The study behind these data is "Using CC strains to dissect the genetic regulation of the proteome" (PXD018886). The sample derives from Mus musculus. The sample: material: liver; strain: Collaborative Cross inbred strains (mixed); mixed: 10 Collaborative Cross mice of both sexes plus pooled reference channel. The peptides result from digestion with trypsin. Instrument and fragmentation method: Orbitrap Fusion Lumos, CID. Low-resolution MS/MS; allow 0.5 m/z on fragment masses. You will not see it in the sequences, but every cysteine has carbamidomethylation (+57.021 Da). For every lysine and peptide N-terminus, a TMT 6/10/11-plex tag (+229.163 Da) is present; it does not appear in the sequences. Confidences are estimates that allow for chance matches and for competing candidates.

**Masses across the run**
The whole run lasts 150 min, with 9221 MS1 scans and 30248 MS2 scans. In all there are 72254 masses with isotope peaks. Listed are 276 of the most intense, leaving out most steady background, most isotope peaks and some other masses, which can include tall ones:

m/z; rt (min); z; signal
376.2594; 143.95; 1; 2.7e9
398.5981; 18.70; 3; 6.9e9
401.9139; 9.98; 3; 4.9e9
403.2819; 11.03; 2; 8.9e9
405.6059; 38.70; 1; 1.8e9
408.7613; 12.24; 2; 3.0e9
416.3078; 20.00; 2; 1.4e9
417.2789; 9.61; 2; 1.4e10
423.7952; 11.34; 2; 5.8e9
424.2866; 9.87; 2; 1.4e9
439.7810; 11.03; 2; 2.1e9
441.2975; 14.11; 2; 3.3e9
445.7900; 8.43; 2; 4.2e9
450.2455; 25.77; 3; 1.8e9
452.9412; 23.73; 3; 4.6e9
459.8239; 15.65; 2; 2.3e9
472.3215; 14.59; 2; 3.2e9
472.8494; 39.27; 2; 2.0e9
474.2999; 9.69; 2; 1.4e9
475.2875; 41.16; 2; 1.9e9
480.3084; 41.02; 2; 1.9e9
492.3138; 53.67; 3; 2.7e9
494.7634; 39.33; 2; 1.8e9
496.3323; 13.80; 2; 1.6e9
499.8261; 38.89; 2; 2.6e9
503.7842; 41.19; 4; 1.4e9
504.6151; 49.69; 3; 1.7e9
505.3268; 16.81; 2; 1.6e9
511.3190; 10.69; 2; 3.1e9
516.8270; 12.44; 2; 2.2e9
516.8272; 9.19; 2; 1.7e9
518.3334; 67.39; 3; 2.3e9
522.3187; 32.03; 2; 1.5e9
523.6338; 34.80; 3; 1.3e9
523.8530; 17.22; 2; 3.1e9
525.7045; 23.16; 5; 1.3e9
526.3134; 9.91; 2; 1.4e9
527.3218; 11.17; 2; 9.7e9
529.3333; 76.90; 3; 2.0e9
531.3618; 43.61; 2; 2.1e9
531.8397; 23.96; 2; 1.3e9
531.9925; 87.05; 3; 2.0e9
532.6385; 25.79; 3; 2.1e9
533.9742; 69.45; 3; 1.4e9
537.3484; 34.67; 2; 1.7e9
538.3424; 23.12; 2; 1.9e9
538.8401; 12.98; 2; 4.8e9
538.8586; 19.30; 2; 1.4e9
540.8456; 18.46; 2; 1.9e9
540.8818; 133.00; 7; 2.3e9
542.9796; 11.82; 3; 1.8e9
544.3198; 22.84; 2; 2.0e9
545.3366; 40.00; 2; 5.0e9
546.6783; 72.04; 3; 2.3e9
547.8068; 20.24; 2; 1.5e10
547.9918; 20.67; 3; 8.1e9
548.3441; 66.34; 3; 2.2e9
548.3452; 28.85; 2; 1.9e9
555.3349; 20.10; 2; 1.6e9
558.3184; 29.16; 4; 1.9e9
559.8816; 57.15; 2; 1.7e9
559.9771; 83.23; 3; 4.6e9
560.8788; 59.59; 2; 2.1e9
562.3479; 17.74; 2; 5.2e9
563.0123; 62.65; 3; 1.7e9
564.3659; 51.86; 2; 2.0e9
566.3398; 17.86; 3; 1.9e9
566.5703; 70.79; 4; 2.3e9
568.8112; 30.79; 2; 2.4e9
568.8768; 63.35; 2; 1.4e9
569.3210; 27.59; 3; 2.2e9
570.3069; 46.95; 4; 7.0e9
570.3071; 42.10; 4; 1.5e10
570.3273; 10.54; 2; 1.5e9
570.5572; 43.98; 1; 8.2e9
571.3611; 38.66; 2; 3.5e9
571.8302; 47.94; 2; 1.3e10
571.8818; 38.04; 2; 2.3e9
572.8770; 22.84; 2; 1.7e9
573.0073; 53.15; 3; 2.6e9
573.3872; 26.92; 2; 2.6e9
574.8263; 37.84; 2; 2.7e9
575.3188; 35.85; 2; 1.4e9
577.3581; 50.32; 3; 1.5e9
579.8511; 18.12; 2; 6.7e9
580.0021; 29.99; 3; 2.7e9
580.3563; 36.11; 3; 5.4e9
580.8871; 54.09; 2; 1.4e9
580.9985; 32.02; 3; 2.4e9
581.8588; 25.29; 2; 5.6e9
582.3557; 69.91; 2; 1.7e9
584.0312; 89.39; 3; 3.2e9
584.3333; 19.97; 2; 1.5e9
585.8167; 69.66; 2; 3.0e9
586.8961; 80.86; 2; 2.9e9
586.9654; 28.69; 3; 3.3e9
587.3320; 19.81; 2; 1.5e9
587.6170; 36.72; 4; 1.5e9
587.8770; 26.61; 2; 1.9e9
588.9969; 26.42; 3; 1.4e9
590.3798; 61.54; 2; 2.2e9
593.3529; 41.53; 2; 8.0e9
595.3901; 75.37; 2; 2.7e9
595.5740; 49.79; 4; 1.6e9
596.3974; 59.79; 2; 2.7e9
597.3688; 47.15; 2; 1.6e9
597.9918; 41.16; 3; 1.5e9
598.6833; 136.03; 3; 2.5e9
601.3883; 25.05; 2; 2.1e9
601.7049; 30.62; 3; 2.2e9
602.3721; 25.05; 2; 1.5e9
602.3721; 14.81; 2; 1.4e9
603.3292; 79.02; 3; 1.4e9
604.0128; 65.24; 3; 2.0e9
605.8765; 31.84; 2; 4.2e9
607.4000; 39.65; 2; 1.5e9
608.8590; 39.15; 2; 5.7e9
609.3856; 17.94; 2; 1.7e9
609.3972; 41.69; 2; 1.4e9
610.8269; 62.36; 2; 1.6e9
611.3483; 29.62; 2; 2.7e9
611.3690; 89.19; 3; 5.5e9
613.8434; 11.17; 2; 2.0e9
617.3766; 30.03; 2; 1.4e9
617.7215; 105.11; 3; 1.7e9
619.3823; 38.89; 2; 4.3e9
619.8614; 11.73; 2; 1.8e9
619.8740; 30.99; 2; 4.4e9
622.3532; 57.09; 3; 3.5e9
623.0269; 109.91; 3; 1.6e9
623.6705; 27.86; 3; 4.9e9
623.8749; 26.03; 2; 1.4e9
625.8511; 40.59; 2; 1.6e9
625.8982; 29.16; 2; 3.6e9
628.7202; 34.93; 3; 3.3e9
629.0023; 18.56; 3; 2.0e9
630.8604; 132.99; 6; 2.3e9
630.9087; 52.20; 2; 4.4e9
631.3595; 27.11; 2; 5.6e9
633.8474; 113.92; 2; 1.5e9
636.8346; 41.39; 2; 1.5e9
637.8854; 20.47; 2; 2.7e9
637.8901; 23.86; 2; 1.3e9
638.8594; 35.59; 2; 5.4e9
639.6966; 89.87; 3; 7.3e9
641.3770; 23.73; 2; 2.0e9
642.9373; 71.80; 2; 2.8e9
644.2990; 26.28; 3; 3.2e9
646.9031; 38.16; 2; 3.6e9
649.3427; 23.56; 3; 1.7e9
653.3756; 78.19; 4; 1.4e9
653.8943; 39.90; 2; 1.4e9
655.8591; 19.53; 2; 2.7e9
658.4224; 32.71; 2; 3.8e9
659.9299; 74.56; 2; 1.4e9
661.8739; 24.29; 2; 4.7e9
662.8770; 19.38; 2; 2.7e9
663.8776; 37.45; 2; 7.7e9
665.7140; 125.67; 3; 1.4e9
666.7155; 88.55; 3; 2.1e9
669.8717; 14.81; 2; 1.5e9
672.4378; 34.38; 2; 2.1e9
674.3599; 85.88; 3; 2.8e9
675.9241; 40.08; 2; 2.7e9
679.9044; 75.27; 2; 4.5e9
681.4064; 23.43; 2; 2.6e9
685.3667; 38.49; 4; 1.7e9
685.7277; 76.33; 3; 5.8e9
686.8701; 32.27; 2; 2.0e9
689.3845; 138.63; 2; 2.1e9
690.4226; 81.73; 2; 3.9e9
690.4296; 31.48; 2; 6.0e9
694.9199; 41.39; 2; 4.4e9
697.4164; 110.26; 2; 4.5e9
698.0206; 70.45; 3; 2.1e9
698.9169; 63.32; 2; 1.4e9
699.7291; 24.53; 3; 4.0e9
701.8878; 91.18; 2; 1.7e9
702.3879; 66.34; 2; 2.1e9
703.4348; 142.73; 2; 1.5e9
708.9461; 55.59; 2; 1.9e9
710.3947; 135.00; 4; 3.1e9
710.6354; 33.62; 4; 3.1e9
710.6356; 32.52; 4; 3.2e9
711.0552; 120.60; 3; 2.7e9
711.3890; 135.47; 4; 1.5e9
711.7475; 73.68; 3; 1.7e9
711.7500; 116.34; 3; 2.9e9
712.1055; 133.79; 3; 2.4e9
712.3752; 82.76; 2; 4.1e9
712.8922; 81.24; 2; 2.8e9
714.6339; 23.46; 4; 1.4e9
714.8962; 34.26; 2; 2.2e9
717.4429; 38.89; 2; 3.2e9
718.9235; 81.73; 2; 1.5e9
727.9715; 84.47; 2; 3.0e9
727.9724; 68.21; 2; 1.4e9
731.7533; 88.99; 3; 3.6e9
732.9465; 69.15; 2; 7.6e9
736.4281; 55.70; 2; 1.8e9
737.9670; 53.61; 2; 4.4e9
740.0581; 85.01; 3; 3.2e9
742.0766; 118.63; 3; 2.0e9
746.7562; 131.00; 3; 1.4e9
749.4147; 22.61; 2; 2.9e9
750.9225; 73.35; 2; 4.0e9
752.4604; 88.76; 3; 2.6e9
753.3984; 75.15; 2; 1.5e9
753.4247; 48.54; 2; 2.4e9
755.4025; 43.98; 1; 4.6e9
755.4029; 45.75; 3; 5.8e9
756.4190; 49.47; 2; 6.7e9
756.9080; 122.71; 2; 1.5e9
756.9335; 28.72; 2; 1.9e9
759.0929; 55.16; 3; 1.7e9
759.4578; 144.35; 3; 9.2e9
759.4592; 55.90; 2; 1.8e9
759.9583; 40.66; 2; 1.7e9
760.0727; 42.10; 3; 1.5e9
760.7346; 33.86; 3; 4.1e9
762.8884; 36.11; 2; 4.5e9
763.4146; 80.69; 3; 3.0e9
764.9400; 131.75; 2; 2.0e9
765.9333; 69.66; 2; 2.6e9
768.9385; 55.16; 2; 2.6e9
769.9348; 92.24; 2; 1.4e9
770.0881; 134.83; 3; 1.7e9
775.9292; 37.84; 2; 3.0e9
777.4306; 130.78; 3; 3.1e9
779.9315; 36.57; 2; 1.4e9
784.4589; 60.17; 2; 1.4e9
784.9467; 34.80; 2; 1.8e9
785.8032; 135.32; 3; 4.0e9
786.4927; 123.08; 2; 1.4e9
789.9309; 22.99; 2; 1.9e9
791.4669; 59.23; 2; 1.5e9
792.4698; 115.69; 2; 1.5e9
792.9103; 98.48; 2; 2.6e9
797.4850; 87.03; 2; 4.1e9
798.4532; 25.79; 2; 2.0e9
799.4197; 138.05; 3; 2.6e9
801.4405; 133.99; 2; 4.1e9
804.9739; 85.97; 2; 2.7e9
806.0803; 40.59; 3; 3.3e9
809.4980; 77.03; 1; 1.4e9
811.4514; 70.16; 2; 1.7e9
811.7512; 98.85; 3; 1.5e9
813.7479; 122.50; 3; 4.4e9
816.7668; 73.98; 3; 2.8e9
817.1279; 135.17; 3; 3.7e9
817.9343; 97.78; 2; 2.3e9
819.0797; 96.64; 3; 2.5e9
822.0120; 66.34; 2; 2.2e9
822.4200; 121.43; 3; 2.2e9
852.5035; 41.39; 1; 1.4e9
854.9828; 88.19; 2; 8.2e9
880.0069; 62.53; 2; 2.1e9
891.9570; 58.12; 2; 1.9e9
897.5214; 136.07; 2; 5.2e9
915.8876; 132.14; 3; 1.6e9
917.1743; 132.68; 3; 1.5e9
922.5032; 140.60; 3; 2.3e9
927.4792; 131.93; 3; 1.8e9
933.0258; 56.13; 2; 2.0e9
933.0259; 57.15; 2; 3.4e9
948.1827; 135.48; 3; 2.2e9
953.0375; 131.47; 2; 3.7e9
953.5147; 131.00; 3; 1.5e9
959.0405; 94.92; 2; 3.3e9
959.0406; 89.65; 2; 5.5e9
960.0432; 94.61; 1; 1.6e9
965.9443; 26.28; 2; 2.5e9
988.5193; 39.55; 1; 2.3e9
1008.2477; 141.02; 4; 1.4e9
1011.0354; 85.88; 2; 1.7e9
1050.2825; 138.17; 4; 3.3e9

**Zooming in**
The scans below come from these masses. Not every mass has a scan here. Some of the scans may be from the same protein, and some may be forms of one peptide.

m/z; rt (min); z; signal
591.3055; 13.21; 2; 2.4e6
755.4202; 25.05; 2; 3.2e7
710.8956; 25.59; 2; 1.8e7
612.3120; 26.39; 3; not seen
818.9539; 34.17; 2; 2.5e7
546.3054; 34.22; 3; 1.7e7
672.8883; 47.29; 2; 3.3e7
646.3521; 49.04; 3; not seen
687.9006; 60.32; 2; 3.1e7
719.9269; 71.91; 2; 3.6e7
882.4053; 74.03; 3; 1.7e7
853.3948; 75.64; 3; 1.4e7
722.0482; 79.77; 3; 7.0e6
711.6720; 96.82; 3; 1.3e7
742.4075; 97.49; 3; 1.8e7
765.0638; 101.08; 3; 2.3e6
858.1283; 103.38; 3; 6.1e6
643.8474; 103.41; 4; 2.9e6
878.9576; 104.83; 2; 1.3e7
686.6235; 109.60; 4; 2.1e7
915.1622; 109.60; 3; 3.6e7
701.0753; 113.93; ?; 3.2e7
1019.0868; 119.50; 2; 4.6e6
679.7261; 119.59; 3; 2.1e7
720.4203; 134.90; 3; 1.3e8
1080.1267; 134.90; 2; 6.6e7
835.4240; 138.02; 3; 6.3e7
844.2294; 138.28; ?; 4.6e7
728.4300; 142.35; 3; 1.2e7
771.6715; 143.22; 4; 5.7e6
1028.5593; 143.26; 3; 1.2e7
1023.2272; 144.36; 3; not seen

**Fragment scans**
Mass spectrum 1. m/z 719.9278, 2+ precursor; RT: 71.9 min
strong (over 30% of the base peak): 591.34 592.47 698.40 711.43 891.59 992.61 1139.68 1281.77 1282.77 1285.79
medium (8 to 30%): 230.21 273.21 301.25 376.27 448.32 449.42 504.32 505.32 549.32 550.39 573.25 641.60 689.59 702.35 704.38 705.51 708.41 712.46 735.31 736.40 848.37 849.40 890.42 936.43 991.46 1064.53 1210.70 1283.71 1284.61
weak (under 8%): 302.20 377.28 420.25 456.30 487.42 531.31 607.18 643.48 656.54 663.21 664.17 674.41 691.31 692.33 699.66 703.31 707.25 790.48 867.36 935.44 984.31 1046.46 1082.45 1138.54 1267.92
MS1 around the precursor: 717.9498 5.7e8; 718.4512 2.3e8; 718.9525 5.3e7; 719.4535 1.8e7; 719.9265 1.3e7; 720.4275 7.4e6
Ion assignments:
  376.27 y1
  504.32 y2
  591.34 y3
  704.38 y4
  890.42 y5
  991.46 y6
  1138.54 y7
  301.25 b1
  448.32 b2
  549.32 b3
  735.31 b4
  848.37 b5
  935.44 b6
  573.25 y3-H2O
  531.31 b3-H2O
  1046.46 b7-NH3
  273.21 a1
  420.25 a2
  377.28 y1 iso1
Rank 1: AFTWLSQK, 99%
Source protein: Murinoglobulin-1 (Mug1, P28665)

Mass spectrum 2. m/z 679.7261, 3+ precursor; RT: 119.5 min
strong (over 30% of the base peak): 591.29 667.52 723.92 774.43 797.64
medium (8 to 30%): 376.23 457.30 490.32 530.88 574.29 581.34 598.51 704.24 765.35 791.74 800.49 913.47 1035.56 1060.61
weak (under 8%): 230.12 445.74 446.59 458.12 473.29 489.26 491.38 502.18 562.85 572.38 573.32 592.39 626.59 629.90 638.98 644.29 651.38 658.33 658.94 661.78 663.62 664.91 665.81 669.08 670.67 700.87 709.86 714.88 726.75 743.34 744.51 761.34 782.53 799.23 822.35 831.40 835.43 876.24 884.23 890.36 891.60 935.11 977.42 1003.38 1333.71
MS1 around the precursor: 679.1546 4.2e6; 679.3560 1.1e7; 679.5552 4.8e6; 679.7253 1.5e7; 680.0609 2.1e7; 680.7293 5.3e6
Ion assignments:
  376.23 y1
  490.32 y2
  591.29 y3
  704.24 y4
  761.34 y5
  977.42 y7
  489.26 y7^2
  562.85 y8^2
  800.49 b5
  913.47 b6
  457.30 b6^2
  1060.61 b7
  530.88 b7^2
  581.34 b8^2
  638.98 b9^2
  1333.71 b10
  667.52 b10^2
  723.92 b11^2
  774.43 b12^2
  473.29 y2-NH3
  574.29 y3-NH3
  743.34 y5-H2O
  572.38 b8-H2O^2
  629.90 b9-H2O^2
  658.33 b10-H2O^2
  714.88 b11-H2O^2
  765.35 b12-H2O^2
  491.38 y2 iso1
  592.39 y3 iso1
  744.51 y5-H2O iso1
Rank 1: EVTLQLFTDGITNK, 99%
Source protein: Ethanolamine kinase 1 (Etnk1, Q9D4V0)

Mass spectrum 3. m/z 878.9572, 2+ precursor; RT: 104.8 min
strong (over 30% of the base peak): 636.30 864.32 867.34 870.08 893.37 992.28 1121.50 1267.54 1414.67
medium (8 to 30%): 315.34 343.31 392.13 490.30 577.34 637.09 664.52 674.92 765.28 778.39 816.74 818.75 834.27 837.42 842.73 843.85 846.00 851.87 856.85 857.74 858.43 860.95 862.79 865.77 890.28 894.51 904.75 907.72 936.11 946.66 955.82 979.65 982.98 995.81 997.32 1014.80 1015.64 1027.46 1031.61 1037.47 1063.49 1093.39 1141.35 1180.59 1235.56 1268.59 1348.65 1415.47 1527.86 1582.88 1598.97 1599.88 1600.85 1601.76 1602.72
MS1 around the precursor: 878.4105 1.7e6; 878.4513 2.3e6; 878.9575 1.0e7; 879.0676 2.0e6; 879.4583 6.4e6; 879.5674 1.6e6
Ion assignments:
  636.30 y5
  765.28 y6
  864.32 y7
  1093.39 y9
  1180.59 y10
  1267.54 y11
  1414.67 y12
  343.31 b1
  490.30 b2
  577.34 b3
  778.39 b5
  893.37 b6
  1121.50 b8
  1235.56 b9
  1348.65 b10
  1582.88 b12
  392.13 y3-NH3
  315.34 a1
  870.08 parent-H2O^2
  894.51 b6 iso1
  1268.59 y11 iso1
Rank 1: LFSSNDVENIFSR, 99%
Source protein: Son of sevenless homolog 1 (Sos1, Q62245)

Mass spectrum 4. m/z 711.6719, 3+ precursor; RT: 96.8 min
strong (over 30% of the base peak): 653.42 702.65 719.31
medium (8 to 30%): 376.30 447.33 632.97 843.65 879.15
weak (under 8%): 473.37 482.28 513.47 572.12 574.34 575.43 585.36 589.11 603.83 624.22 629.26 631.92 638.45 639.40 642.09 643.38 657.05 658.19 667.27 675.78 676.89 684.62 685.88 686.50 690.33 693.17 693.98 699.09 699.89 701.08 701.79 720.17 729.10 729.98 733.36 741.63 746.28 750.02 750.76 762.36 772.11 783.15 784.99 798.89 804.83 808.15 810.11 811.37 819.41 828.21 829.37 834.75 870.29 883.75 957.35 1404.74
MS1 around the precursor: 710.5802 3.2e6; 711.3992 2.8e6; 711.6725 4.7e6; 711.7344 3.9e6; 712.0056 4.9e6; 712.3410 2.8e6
Ion assignments:
  642.09 y5
  729.10 y6
  828.21 y7
  513.47 b3
  733.36 b5
  603.83 b9^2
  653.42 b10^2
  1404.74 b11
  702.65 b11^2
  746.28 b12^2
  957.35 b15^2
  624.22 y5-H2O
  729.98 y6 iso1
  829.37 y7 iso1
Rank 1: GILGYTEDQVVSCDFNS, 90%
Source protein: Glyceraldehyde-3-phosphate dehydrogenase (Gapdh, P16858)

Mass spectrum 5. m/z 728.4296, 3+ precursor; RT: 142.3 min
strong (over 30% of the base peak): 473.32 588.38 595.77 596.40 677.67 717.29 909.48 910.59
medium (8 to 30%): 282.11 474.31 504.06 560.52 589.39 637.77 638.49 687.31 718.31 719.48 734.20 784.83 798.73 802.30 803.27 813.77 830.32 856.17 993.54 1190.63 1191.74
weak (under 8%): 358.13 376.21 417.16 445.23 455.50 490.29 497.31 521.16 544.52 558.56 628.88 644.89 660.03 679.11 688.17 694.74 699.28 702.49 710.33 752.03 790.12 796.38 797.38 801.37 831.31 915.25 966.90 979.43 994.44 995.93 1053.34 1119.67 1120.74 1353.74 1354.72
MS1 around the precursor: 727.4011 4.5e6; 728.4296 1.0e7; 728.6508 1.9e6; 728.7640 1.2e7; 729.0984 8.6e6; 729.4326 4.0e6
Ion assignments:
  376.21 y1
  473.32 y2
  588.38 y3
  717.29 y4
  830.32 y5
  993.54 y6
  497.31 y6^2
  637.77 y9^2
  796.38 b5
  909.48 b6
  504.06 b7^2
  1119.67 b8
  560.52 b8^2
  1190.63 b9
  595.77 b9^2
  1353.74 b10
  677.67 b10^2
  734.20 b11^2
  798.73 b12^2
  856.17 b13^2
  358.13 y1-H2O
  699.28 y4-H2O
  628.88 y9-H2O^2
  474.31 y2 iso1
  718.31 y4 iso1
  831.31 y5 iso1
  910.59 b6 iso1
  994.44 y6 iso1
Rank 1: PLNELLPLAYIEDPK, 99%
Source protein: Murinoglobulin-1 (Mug1, P28665) (or a close relative)

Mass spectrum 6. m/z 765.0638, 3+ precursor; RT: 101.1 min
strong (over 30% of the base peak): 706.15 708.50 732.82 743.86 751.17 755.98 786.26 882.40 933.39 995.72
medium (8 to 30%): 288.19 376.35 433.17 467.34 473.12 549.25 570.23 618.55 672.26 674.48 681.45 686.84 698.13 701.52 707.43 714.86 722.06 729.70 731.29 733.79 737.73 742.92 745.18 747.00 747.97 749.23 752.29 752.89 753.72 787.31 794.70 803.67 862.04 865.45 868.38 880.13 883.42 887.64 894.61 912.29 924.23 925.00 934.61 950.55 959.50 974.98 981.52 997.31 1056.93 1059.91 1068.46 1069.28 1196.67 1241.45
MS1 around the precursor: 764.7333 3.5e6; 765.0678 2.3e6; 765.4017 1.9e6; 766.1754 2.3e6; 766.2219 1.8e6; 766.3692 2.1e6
Ion assignments:
  433.17 y3
  570.23 y4
  698.13 y5
  882.40 y7
  1196.67 y10
  672.26 b4
  786.26 b5
  933.39 b6
  706.15 b10^2
  862.04 b13^2
  787.31 b5 iso1
  883.42 y7 iso1
Rank 1: VTLENFYSNLIAQHEER isolated at M+1, 60%; alternatively VTLEN[Deamidated]FYSNLIAQHEER, 30%
Source protein: Serine/threonine-protein kinase 38 (Stk38, Q91VJ4)

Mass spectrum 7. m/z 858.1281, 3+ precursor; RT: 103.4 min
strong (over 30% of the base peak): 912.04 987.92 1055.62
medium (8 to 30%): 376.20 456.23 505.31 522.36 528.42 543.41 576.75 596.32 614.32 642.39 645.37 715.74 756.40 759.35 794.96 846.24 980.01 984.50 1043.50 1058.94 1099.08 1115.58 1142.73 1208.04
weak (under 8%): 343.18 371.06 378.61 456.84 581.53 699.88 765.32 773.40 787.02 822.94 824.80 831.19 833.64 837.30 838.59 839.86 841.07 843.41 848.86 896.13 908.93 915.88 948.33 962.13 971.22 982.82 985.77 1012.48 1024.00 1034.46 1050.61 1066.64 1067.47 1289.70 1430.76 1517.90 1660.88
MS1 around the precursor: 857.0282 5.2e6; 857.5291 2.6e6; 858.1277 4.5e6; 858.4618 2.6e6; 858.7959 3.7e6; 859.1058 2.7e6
Ion assignments:
  376.20 y1
  505.31 y2
  642.39 y3
  756.40 y4
  378.61 y4^2
  456.84 y6^2
  1043.50 y7
  522.36 y7^2
  1142.73 y8
  1289.70 y9
  645.37 y9^2
  1517.90 y11
  759.35 y11^2
  794.96 y12^2
  980.01 y16^2
  1058.94 y18^2
  1115.58 y19^2
  343.18 b1
  456.23 b2
  543.41 b3
  614.32 b4
  984.50 b8
  1055.62 b9
  528.42 b9^2
  576.75 b10^2
  1430.76 b12
  715.74 b12^2
  765.32 b13^2
  1660.88 b14
  908.93 b16^2
  1034.46 b18^2
  1099.08 b19^2
  843.41 y13-H2O^2
  596.32 b4-H2O
Rank 1: IISAPSADAPMFVMGVNHEK, 99%
Source protein: Glyceraldehyde-3-phosphate dehydrogenase (Gapdh, P16858)

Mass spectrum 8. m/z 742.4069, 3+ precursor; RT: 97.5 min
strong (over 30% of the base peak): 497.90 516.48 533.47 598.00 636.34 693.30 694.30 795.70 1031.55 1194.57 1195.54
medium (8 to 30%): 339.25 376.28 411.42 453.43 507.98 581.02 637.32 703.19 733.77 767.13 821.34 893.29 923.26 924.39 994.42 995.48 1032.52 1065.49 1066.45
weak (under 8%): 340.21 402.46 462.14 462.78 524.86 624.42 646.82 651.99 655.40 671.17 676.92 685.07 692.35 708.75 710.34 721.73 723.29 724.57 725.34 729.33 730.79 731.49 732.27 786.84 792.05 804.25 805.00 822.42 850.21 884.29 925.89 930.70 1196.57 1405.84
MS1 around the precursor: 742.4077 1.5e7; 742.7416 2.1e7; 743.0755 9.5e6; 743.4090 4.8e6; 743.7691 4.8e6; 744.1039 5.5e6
Ion assignments:
  376.28 y1
  636.34 y3
  693.30 y4
  821.34 y5
  411.42 y5^2
  1031.55 y7
  516.48 y7^2
  581.02 y8^2
  651.99 y10^2
  723.29 b4
  994.42 b7
  497.90 b7^2
  1065.49 b8
  533.47 b8^2
  1194.57 b9
  598.00 b9^2
  703.19 b11^2
  767.13 b12^2
  795.70 b13^2
  637.32 y3 iso1
  694.30 y4 iso1
  822.42 y5 iso1
Rank 1: QMSFSLAAEPIQGPYK, 99%
Source protein: Murinoglobulin-1 (Mug1, P28665) (or a close relative)

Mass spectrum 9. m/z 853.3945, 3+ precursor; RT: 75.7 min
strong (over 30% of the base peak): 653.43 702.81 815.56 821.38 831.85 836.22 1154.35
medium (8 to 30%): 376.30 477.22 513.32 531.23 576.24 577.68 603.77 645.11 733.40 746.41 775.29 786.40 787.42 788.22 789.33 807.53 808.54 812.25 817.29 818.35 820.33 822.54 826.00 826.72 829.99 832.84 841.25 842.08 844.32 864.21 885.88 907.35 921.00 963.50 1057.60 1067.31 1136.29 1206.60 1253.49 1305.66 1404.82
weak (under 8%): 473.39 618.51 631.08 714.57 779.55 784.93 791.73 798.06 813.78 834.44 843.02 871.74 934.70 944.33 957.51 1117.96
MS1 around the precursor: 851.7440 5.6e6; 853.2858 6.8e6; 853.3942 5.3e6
Against scan 4, the neutral mass is about 425.17 Da heavier. Recurring here: that scan's b3, b5, b10^2, b11, b11^2, b12^2 and b15^2. Shifted by that mass: that scan's y5 to 1067.31 (y9 here), y6 to 1154.35 (y10 here), y7 to 1253.49 (y11 here).
Ion assignments:
  531.23 y5
  645.11 y6
  907.35 y8
  1067.31 y9
  1154.35 y10
  577.68 y10^2
  1253.49 y11
  513.32 b3
  733.40 b5
  834.44 b6
  963.50 b7
  1206.60 b9
  1305.66 b10
  653.43 b10^2
  1404.82 b11
  702.81 b11^2
  746.41 b12^2
  826.72 b13^2
  957.51 b15^2
  775.29 y7-NH3
  789.33 y14-H2O^2
Rank 1: GILGYTEDQVVSCDFNSNSHS, 99%
Source protein: Glyceraldehyde-3-phosphate dehydrogenase (Gapdh, P16858)

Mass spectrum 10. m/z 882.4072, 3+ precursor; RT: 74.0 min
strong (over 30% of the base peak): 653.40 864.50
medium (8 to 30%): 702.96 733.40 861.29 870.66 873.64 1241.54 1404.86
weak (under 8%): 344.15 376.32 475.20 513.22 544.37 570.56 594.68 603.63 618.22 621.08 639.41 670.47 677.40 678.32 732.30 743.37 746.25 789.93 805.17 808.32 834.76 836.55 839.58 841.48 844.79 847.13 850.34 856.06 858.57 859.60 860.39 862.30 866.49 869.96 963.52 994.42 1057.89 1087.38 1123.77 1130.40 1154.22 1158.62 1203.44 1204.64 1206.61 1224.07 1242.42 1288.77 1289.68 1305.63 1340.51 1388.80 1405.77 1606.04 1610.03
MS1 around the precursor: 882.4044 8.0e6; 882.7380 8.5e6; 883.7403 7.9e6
Relative to scan 9, this peptide measures about 87.04 Da heavier. The peaks in common include scan 9's b5, b7, b9, b10, b10^2, b11 and b11^2. Moved by the same mass: scan 9's y5 to 618.22 (y6 here), y6 to 732.30 (y7 here), y8 to 994.42 (y9 here), y10 to 1241.54 (y11 here), y11 to 1340.51 (y12 here).
Ion assignments:
  618.22 y6
  732.30 y7
  994.42 y9
  1241.54 y11
  1340.51 y12
  733.40 b5
  963.52 b7
  1206.61 b9
  1305.63 b10
  653.40 b10^2
  1404.86 b11
  702.96 b11^2
  1158.62 b19^2
  861.29 y8-H2O
  1242.42 y11 iso1
  1405.77 b11 iso1
Rank 1: GILGYTEDQVVSCDFNSNSHSS, 99%
Source protein: Glyceraldehyde-3-phosphate dehydrogenase (Gapdh, P16858)

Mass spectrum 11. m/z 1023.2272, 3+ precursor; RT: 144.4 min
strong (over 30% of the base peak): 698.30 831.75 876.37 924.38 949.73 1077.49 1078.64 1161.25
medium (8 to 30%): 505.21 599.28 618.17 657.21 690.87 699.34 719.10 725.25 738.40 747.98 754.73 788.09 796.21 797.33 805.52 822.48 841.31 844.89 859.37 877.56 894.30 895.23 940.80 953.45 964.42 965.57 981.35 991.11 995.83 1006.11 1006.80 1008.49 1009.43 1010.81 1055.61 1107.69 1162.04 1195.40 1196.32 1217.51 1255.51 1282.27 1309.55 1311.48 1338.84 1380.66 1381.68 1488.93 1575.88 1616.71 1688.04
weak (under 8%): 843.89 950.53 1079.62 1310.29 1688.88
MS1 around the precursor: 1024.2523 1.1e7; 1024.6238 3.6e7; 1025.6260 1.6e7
Ion assignments:
  505.21 y2
  618.17 y3
  894.30 y5
  1008.49 y6
  1107.69 y7
  1309.55 y9
  1380.66 y10
  690.87 y10^2
  797.33 y12^2
  995.83 y16^2
  964.42 b6
  1077.49 b7
  844.89 b13^2
  981.35 b16^2
  1161.25 b19^2
  1282.27 b21^2
  876.37 y5-H2O
  738.40 b11^2 or y11-H2O^2
  788.09 b12^2 or y12-H2O^2
  877.56 y5-H2O iso1
  895.23 y5 iso1
  965.57 b6 iso1
  1009.43 y6 iso1
  1078.64 b7 iso1
  1381.68 y10 iso1
Rank 1: MLIYTILPDGEVIADSVNFEIEK, 90%
Source protein: Murinoglobulin-1 (Mug1, P28665) (or a close relative)

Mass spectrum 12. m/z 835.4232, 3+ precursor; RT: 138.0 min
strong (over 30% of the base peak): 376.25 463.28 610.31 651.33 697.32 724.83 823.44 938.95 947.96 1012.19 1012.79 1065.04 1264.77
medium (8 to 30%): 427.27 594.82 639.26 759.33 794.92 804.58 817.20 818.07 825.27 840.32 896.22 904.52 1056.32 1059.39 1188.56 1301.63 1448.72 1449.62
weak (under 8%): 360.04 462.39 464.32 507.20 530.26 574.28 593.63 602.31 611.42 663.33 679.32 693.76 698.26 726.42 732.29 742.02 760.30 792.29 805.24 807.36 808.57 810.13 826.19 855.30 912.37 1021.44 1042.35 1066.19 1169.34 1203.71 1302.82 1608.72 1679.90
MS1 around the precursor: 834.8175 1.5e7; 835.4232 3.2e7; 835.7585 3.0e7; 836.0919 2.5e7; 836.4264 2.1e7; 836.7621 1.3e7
Ion assignments:
  376.25 y1
  463.28 y2
  610.31 y3
  697.32 y4
  602.31 y8^2
  639.26 b3
  726.42 b4
  855.30 b5
  912.37 b6
  1059.39 b7
  530.26 b7^2
  1188.56 b8
  594.82 b8^2
  1301.63 b9
  651.33 b9^2
  1448.72 b10
  724.83 b10^2
  1608.72 b11
  840.32 b12^2
  904.52 b13^2
  947.96 b14^2
  1021.44 b15^2
  1065.04 b16^2
  679.32 y4-H2O
  807.36 y5-H2O
  938.95 b14-H2O^2
  825.27 y12^2 or y5
  464.32 y2 iso1
  698.26 y4 iso1
  1302.82 b9 iso1
  1449.62 b10 iso1
Rank 1: YFVSEGFELFCAQSFSK, 99%
Source protein: Aspartate aminotransferase, cytoplasmic (Got1, P05201)

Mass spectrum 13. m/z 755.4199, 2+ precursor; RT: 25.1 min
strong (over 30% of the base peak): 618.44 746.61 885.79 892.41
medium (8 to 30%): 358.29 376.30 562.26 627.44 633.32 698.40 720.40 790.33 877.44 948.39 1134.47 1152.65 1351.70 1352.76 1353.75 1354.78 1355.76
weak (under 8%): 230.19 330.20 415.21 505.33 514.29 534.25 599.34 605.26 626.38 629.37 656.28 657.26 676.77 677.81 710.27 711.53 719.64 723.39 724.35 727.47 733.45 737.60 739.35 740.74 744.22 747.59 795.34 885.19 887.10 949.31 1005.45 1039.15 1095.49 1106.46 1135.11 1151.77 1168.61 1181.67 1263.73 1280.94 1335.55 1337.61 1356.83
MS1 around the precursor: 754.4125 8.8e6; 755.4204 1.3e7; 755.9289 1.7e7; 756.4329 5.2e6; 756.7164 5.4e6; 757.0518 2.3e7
Ion assignments:
  376.30 y1
  505.33 y2
  618.44 y3
  733.45 y4
  790.33 y5
  877.44 y6
  948.39 y7
  1095.49 y8
  1152.65 y9
  358.29 b1
  415.21 b2
  562.26 b3
  633.32 b4
  720.40 b5
  892.41 b7
  1005.45 b8
  1134.47 b9
  330.20 a1
  534.25 a3
  605.26 a4
  746.61 parent-H2O^2
  949.31 y7 iso1
Rank 1: QGFASGDLEK, 99%
Source protein: Aspartate aminotransferase, cytoplasmic (Got1, P05201)

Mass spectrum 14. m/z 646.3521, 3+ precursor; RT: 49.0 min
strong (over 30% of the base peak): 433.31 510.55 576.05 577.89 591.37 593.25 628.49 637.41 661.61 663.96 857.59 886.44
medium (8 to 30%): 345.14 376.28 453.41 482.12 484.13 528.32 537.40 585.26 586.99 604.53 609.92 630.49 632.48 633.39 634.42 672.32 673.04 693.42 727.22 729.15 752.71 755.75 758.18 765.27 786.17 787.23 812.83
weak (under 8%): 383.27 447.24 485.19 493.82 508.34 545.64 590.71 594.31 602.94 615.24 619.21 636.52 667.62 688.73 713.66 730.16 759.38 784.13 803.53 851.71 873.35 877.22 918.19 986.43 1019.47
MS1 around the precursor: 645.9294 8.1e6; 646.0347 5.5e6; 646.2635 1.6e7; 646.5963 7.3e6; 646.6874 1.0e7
Ion assignments:
  376.28 y1
  433.31 y2
  593.25 y3
  765.27 y5
  383.27 y5^2
  873.35 b6
  986.43 b7
  493.82 b7^2
  537.40 b8^2
  586.99 b9^2
  637.41 b10^2
  673.04 b11^2
  528.32 b8-H2O^2
  577.89 b9-H2O^2
  628.49 b10-H2O^2
  663.96 b11-H2O^2 or y4
  594.31 y3 iso1
Rank 1: SVNDEVLSVTACGK, 99%
Source protein: Murinoglobulin-1 (Mug1, P28665)

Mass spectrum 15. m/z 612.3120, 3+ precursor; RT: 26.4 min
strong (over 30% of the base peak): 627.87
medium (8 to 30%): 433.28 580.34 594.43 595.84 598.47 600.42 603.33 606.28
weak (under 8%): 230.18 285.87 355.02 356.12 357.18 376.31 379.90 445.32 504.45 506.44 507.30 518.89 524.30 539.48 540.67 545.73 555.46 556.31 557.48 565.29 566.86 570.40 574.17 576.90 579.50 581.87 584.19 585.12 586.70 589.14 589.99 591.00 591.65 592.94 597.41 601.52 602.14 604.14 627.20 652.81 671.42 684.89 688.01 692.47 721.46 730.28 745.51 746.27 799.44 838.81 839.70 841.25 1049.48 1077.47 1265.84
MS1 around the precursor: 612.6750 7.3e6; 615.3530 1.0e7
Ion assignments:
  376.31 y1
  433.28 y2
  570.40 y3
  379.90 y5^2
  518.89 y7^2
  524.30 b2
  799.44 b4
  1077.47 b6
  730.28 b10^2
  606.28 parent-H2O^3
Rank 1: YMFQYDSTHGK, 90%
Source protein: Glyceraldehyde-3-phosphate dehydrogenase (Gapdh, P16858)

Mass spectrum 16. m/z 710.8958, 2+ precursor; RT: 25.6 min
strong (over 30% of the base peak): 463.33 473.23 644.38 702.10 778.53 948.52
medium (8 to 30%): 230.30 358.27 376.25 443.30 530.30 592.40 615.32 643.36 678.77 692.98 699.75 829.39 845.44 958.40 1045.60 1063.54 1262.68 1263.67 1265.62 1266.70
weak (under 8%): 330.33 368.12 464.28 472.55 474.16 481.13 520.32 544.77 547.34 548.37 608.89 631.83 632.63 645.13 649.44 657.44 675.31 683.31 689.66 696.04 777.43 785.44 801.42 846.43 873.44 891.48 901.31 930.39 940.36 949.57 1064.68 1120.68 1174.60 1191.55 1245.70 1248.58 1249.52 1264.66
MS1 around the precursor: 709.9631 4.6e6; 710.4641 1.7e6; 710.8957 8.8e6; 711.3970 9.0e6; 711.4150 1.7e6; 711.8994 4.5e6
Ion assignments:
  376.25 y1
  463.33 y2
  592.40 y3
  778.53 y4
  891.48 y5
  948.52 y6
  1063.54 y7
  358.27 b1
  473.23 b2
  530.30 b3
  643.36 b4
  829.39 b5
  958.40 b6
  1045.60 b7
  873.44 y5-H2O
  330.33 a1
  615.32 a4
  801.42 a5
  702.10 parent-H2O^2
  464.28 y2 iso1
  474.16 b2 iso1
  949.57 y6 iso1
  1064.68 y7 iso1
Rank 1: QDGLWESK, 99%
Source protein: Golgin subfamily A member 3 (Golga3, P55937)

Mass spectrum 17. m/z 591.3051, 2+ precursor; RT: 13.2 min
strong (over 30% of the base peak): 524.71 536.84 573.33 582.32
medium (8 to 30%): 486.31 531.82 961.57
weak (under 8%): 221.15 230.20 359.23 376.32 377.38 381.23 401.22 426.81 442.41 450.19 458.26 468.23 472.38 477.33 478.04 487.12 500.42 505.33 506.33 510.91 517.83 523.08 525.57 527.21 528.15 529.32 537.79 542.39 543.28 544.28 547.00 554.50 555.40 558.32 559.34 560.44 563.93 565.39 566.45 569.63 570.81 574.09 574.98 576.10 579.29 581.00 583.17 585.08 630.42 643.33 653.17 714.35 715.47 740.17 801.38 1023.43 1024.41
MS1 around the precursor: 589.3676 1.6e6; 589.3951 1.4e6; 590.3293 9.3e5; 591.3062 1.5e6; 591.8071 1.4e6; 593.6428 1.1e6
Ion assignments:
  221.15 y2
  381.23 y3
  468.23 y4
  442.41 b2
  714.35 b5
  801.38 b6
  961.57 b7
  582.32 parent-H2O^2
  715.47 b5 iso1
Rank 1: IVSNASCTT, 75%
Source protein: Glyceraldehyde-3-phosphate dehydrogenase (Gapdh, P16858) (or a close relative), if the peptide is right

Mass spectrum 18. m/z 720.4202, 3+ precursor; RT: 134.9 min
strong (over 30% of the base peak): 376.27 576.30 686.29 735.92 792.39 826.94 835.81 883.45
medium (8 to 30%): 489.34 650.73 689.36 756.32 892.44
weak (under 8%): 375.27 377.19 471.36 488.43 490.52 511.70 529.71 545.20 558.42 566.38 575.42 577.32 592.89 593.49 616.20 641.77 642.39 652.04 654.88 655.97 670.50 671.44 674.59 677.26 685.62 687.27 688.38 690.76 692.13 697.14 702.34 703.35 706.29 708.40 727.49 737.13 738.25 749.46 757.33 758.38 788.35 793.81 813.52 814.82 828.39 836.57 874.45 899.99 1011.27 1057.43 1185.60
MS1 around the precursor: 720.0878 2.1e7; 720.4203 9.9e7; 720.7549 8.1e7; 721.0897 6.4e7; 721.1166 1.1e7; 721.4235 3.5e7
Ion assignments:
  376.27 y1
  489.34 y2
  576.30 y3
  689.36 y4
  788.35 y5
  702.34 y11^2
  642.39 b4
  756.32 b5
  1057.43 b8
  1185.60 b9
  650.73 b10^2
  686.29 b11^2
  735.92 b12^2
  792.39 b13^2
  835.81 b14^2
  471.36 y2-H2O
  671.44 y4-H2O
  826.94 b14-H2O^2
  883.45 b15-H2O^2
  892.44 b15^2 or b7-H2O
  377.19 y1 iso1
  490.52 y2 iso1
  577.32 y3 iso1
  757.33 b5 iso1
Rank 1: ALDLNPGFQDAVLSLK, 99%
Source protein: Tetratricopeptide repeat protein 32 (Ttc32, Q9DAC7)

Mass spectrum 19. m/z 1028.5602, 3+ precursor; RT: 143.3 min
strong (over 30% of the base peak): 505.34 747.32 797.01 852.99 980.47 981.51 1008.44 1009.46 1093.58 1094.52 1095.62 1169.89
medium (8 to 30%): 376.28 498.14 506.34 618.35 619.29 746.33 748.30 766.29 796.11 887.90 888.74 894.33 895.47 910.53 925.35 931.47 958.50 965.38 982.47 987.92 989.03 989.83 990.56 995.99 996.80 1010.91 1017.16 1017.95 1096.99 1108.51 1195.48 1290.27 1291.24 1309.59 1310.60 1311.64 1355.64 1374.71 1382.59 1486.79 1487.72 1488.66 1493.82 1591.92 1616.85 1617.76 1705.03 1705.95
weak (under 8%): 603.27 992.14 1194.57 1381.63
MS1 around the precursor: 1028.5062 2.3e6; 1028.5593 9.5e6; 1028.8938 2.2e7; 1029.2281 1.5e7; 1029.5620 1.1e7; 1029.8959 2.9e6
Against scan 11, this peptide measures about 16.00 Da heavier. Recurring here: that scan's y2, y3, y5, y6, y9, y12^2 and y16^2. Shifted by that mass, divided by the ion's charge: that scan's b6 to 980.47, b7 to 1093.58, b16^2 to 989.03, b21^2 to 1290.27.
Ion assignments:
  376.28 y1
  505.34 y2
  618.35 y3
  747.32 y4
  894.33 y5
  1008.44 y6
  1194.57 y8
  1309.59 y9
  1493.82 y11
  797.01 y12^2
  995.99 y16^2
  603.27 b3
  766.29 b4
  980.47 b6
  1093.58 b7
  746.33 b11^2
  796.11 b12^2
  887.90 b14^2
  989.03 b16^2
  1290.27 b21^2
  990.56 y6-H2O
  506.34 y2 iso1
  981.51 b6 iso1
Rank 1: M[Oxidation]LIYTILPDGEVIADSVNFEIEK, 99%
Source protein: Murinoglobulin-1 (Mug1, P28665) (or a close relative)

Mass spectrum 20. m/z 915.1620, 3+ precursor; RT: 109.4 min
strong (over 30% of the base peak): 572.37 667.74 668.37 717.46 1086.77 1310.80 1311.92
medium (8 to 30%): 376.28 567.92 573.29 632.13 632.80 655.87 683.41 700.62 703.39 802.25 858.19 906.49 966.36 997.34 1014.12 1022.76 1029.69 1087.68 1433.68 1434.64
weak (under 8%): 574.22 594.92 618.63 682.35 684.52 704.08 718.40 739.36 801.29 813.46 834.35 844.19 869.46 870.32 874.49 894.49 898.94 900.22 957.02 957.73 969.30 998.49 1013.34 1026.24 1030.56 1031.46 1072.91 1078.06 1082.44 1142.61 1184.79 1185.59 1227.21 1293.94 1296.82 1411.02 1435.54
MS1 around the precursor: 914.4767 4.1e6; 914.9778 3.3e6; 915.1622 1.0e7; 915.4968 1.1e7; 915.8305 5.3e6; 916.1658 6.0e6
Ion assignments:
  376.28 y1
  572.37 y3
  700.62 y4
  813.46 y5
  1029.69 y7
  1142.61 y8
  1310.80 y10
  655.87 y10^2
  834.35 b5
  997.34 b6
  567.92 b7^2
  667.74 b9^2
  1433.68 b10
  717.46 b10^2
  858.19 b13^2
  966.36 b15^2
  1022.76 b16^2
  1086.77 b17^2
  1184.79 b19^2
  682.35 y4-H2O
  683.41 y4-NH3
  703.39 b4-H2O
  906.49 b14-H2O^2
  573.29 y3 iso1
  684.52 y4-NH3 iso1
  998.49 b6 iso1
  1030.56 y7 iso1
  1434.64 b10 iso1
Rank 1: DNDFIYHEAVPALDTLQPVK, 99%
Source protein: Tyrosine-protein phosphatase non-receptor type 23 (Ptpn23, Q6PB44)

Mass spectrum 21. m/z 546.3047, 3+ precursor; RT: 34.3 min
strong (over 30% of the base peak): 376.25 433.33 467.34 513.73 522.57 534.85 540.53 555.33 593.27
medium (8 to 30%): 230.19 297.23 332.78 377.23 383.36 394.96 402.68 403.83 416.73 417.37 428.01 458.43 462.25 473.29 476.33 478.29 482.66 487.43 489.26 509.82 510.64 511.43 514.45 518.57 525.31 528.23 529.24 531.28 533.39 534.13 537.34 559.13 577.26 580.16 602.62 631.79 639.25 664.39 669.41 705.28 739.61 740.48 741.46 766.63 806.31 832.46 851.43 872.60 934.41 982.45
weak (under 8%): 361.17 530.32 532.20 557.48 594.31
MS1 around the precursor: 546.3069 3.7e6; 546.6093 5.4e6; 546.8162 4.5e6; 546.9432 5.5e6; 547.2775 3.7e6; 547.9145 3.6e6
Against scan 14, the neutral mass is about 300.14 Da lighter. Recurring here: that scan's y1, y2, y3 and y5^2. Moved by the same mass, divided by the ion's charge: that scan's b10^2 to 487.43 (b7^2 here), b11^2 to 522.57 (b8^2 here).
Ion assignments:
  376.25 y1
  433.33 y2
  593.27 y3
  664.39 y4
  332.78 y4^2
  383.36 y5^2
  476.33 y7^2
  872.60 b6
  487.43 b7^2
  522.57 b8^2
  467.34 y7-H2O^2
  555.33 b3-H2O
  513.73 b8-H2O^2
  540.53 parent-H2O^3
  377.23 y1 iso1
  594.31 y3 iso1
Rank 1: DEVLSVTACGK, 99%
Source protein: Murinoglobulin-1 (Mug1, P28665)

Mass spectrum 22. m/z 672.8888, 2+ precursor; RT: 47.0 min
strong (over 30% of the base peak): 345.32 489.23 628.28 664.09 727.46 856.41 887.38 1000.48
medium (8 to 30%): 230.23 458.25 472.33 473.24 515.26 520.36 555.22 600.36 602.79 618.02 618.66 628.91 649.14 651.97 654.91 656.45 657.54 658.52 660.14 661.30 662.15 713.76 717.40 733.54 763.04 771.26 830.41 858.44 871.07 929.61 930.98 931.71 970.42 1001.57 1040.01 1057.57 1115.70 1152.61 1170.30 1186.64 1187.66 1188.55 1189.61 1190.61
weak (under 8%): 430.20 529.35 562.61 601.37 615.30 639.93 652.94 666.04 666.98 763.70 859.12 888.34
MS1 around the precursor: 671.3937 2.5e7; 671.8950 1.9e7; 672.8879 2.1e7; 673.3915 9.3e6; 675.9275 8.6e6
Ion assignments:
  489.23 y4
  717.40 y6
  830.41 y7
  887.38 y8
  1000.48 y9
  345.32 b1
  458.25 b2
  515.26 b3
  628.28 b4
  727.46 b5
  856.41 b6
  970.42 b7
  1057.57 b8
  1152.61 b9-H2O
  430.20 a2
  600.36 a4
  664.09 parent-H2O^2
  888.34 y8 iso1
  1001.57 y9 iso1
Rank 1: DLGLVENSIR, 99%
Source protein: NFX1-type zinc finger-containing protein 1 (Znfx1, Q8R151)

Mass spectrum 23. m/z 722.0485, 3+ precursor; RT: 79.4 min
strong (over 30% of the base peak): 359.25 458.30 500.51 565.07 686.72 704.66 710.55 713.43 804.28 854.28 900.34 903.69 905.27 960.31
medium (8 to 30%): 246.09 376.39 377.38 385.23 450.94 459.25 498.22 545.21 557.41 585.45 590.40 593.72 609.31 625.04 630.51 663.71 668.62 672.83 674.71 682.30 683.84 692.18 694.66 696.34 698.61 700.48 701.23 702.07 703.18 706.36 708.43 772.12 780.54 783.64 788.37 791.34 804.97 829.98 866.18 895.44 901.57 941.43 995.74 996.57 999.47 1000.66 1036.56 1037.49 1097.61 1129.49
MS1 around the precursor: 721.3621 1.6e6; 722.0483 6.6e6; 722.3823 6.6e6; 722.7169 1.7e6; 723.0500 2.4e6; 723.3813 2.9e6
Ion assignments:
  246.09 y2
  359.25 y3
  458.30 y4
  557.41 y5
  791.34 y7
  905.27 y8
  1036.56 y9
  700.48 b5
  900.34 b7
  999.47 b8
  565.07 b9^2
  630.51 b10^2
  804.28 b13^2
  854.28 b14^2
  903.69 b15^2
  960.31 b16^2
  995.74 b17^2
  682.30 b5-H2O
  498.22 a3
  459.25 y4 iso1
  1000.66 b8 iso1
  1037.49 y9 iso1
Rank 1: PQASSAEVEMNAYVVLAR, 90%
Source protein: Murinoglobulin-1 (Mug1, P28665)

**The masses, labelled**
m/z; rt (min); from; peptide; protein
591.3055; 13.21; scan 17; IVSNASCTT (uncertain); Gapdh (or a close relative), if the peptide is right
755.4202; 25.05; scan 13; QGFASGDLEK; Got1
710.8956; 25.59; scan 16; QDGLWESK; Golga3
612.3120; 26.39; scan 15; YMFQYDSTHGK; Gapdh
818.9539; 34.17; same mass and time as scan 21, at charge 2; DEVLSVTACGK; Mug1
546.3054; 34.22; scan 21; DEVLSVTACGK; Mug1
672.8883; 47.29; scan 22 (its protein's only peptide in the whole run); DLGLVENSIR; Znfx1 (rests on one peptide)
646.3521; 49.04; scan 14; SVNDEVLSVTACGK; Mug1
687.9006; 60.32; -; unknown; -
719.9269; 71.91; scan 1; AFTWLSQK; Mug1
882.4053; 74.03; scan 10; GILGYTEDQVVSCDFNSNSHSS; Gapdh
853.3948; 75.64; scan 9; GILGYTEDQVVSCDFNSNSHS; Gapdh
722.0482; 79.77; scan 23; PQASSAEVEMNAYVVLAR; Mug1
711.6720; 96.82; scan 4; GILGYTEDQVVSCDFNS; Gapdh
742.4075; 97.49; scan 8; QMSFSLAAEPIQGPYK; Mug1 (or a close relative)
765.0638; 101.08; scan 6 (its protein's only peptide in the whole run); VTLENFYSNLIAQHEER isolated at M+1 (modification uncertain); Stk38 (rests on one peptide)
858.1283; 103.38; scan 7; IISAPSADAPMFVMGVNHEK; Gapdh
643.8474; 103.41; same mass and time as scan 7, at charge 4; IISAPSADAPMFVMGVNHEK; Gapdh
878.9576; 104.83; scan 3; LFSSNDVENIFSR; Sos1
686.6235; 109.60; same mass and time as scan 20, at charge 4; DNDFIYHEAVPALDTLQPVK; Ptpn23
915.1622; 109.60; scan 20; DNDFIYHEAVPALDTLQPVK; Ptpn23
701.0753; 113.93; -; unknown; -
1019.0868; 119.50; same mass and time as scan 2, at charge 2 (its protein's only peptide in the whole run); EVTLQLFTDGITNK; Etnk1 (rests on one peptide)
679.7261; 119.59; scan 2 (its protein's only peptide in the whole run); EVTLQLFTDGITNK; Etnk1 (rests on one peptide)
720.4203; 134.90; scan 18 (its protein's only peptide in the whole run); ALDLNPGFQDAVLSLK; Ttc32 (rests on one peptide)
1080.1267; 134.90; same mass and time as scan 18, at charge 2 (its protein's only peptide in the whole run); ALDLNPGFQDAVLSLK; Ttc32 (rests on one peptide)
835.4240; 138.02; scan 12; YFVSEGFELFCAQSFSK; Got1
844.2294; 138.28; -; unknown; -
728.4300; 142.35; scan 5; PLNELLPLAYIEDPK; Mug1 (or a close relative)
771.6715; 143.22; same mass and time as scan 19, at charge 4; M[Oxidation]LIYTILPDGEVIADSVNFEIEK; Mug1 (or a close relative)
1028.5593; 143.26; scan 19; M[Oxidation]LIYTILPDGEVIADSVNFEIEK; Mug1 (or a close relative)
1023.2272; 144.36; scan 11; MLIYTILPDGEVIADSVNFEIEK; Mug1 (or a close relative)

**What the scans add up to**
- Scans 1, 5, 8, 11, 14, 19, 21 and 23: 7 peptides of Murinoglobulin-1 (Mug1, P28665). These scans cover residues 157-171, 189-204, 240-253, 532-554, 1068-1075 and 1201-1218 of its 1476 residues. 3 of the peptides could also come from a close relative.
- Scans 4, 7, 9, 10 and 15: 5 peptides of Glyceraldehyde-3-phosphate dehydrogenase (Gapdh, P16858). These scans cover residues 43-53, 118-137 and 270-291 of its 333 residues. Scan 17 may belong here too.
- Scans 12 and 13: 2 peptides of Aspartate aminotransferase, cytoplasmic (Got1, P05201). These scans cover residues 227-236 and 243-259 of its 413 residues.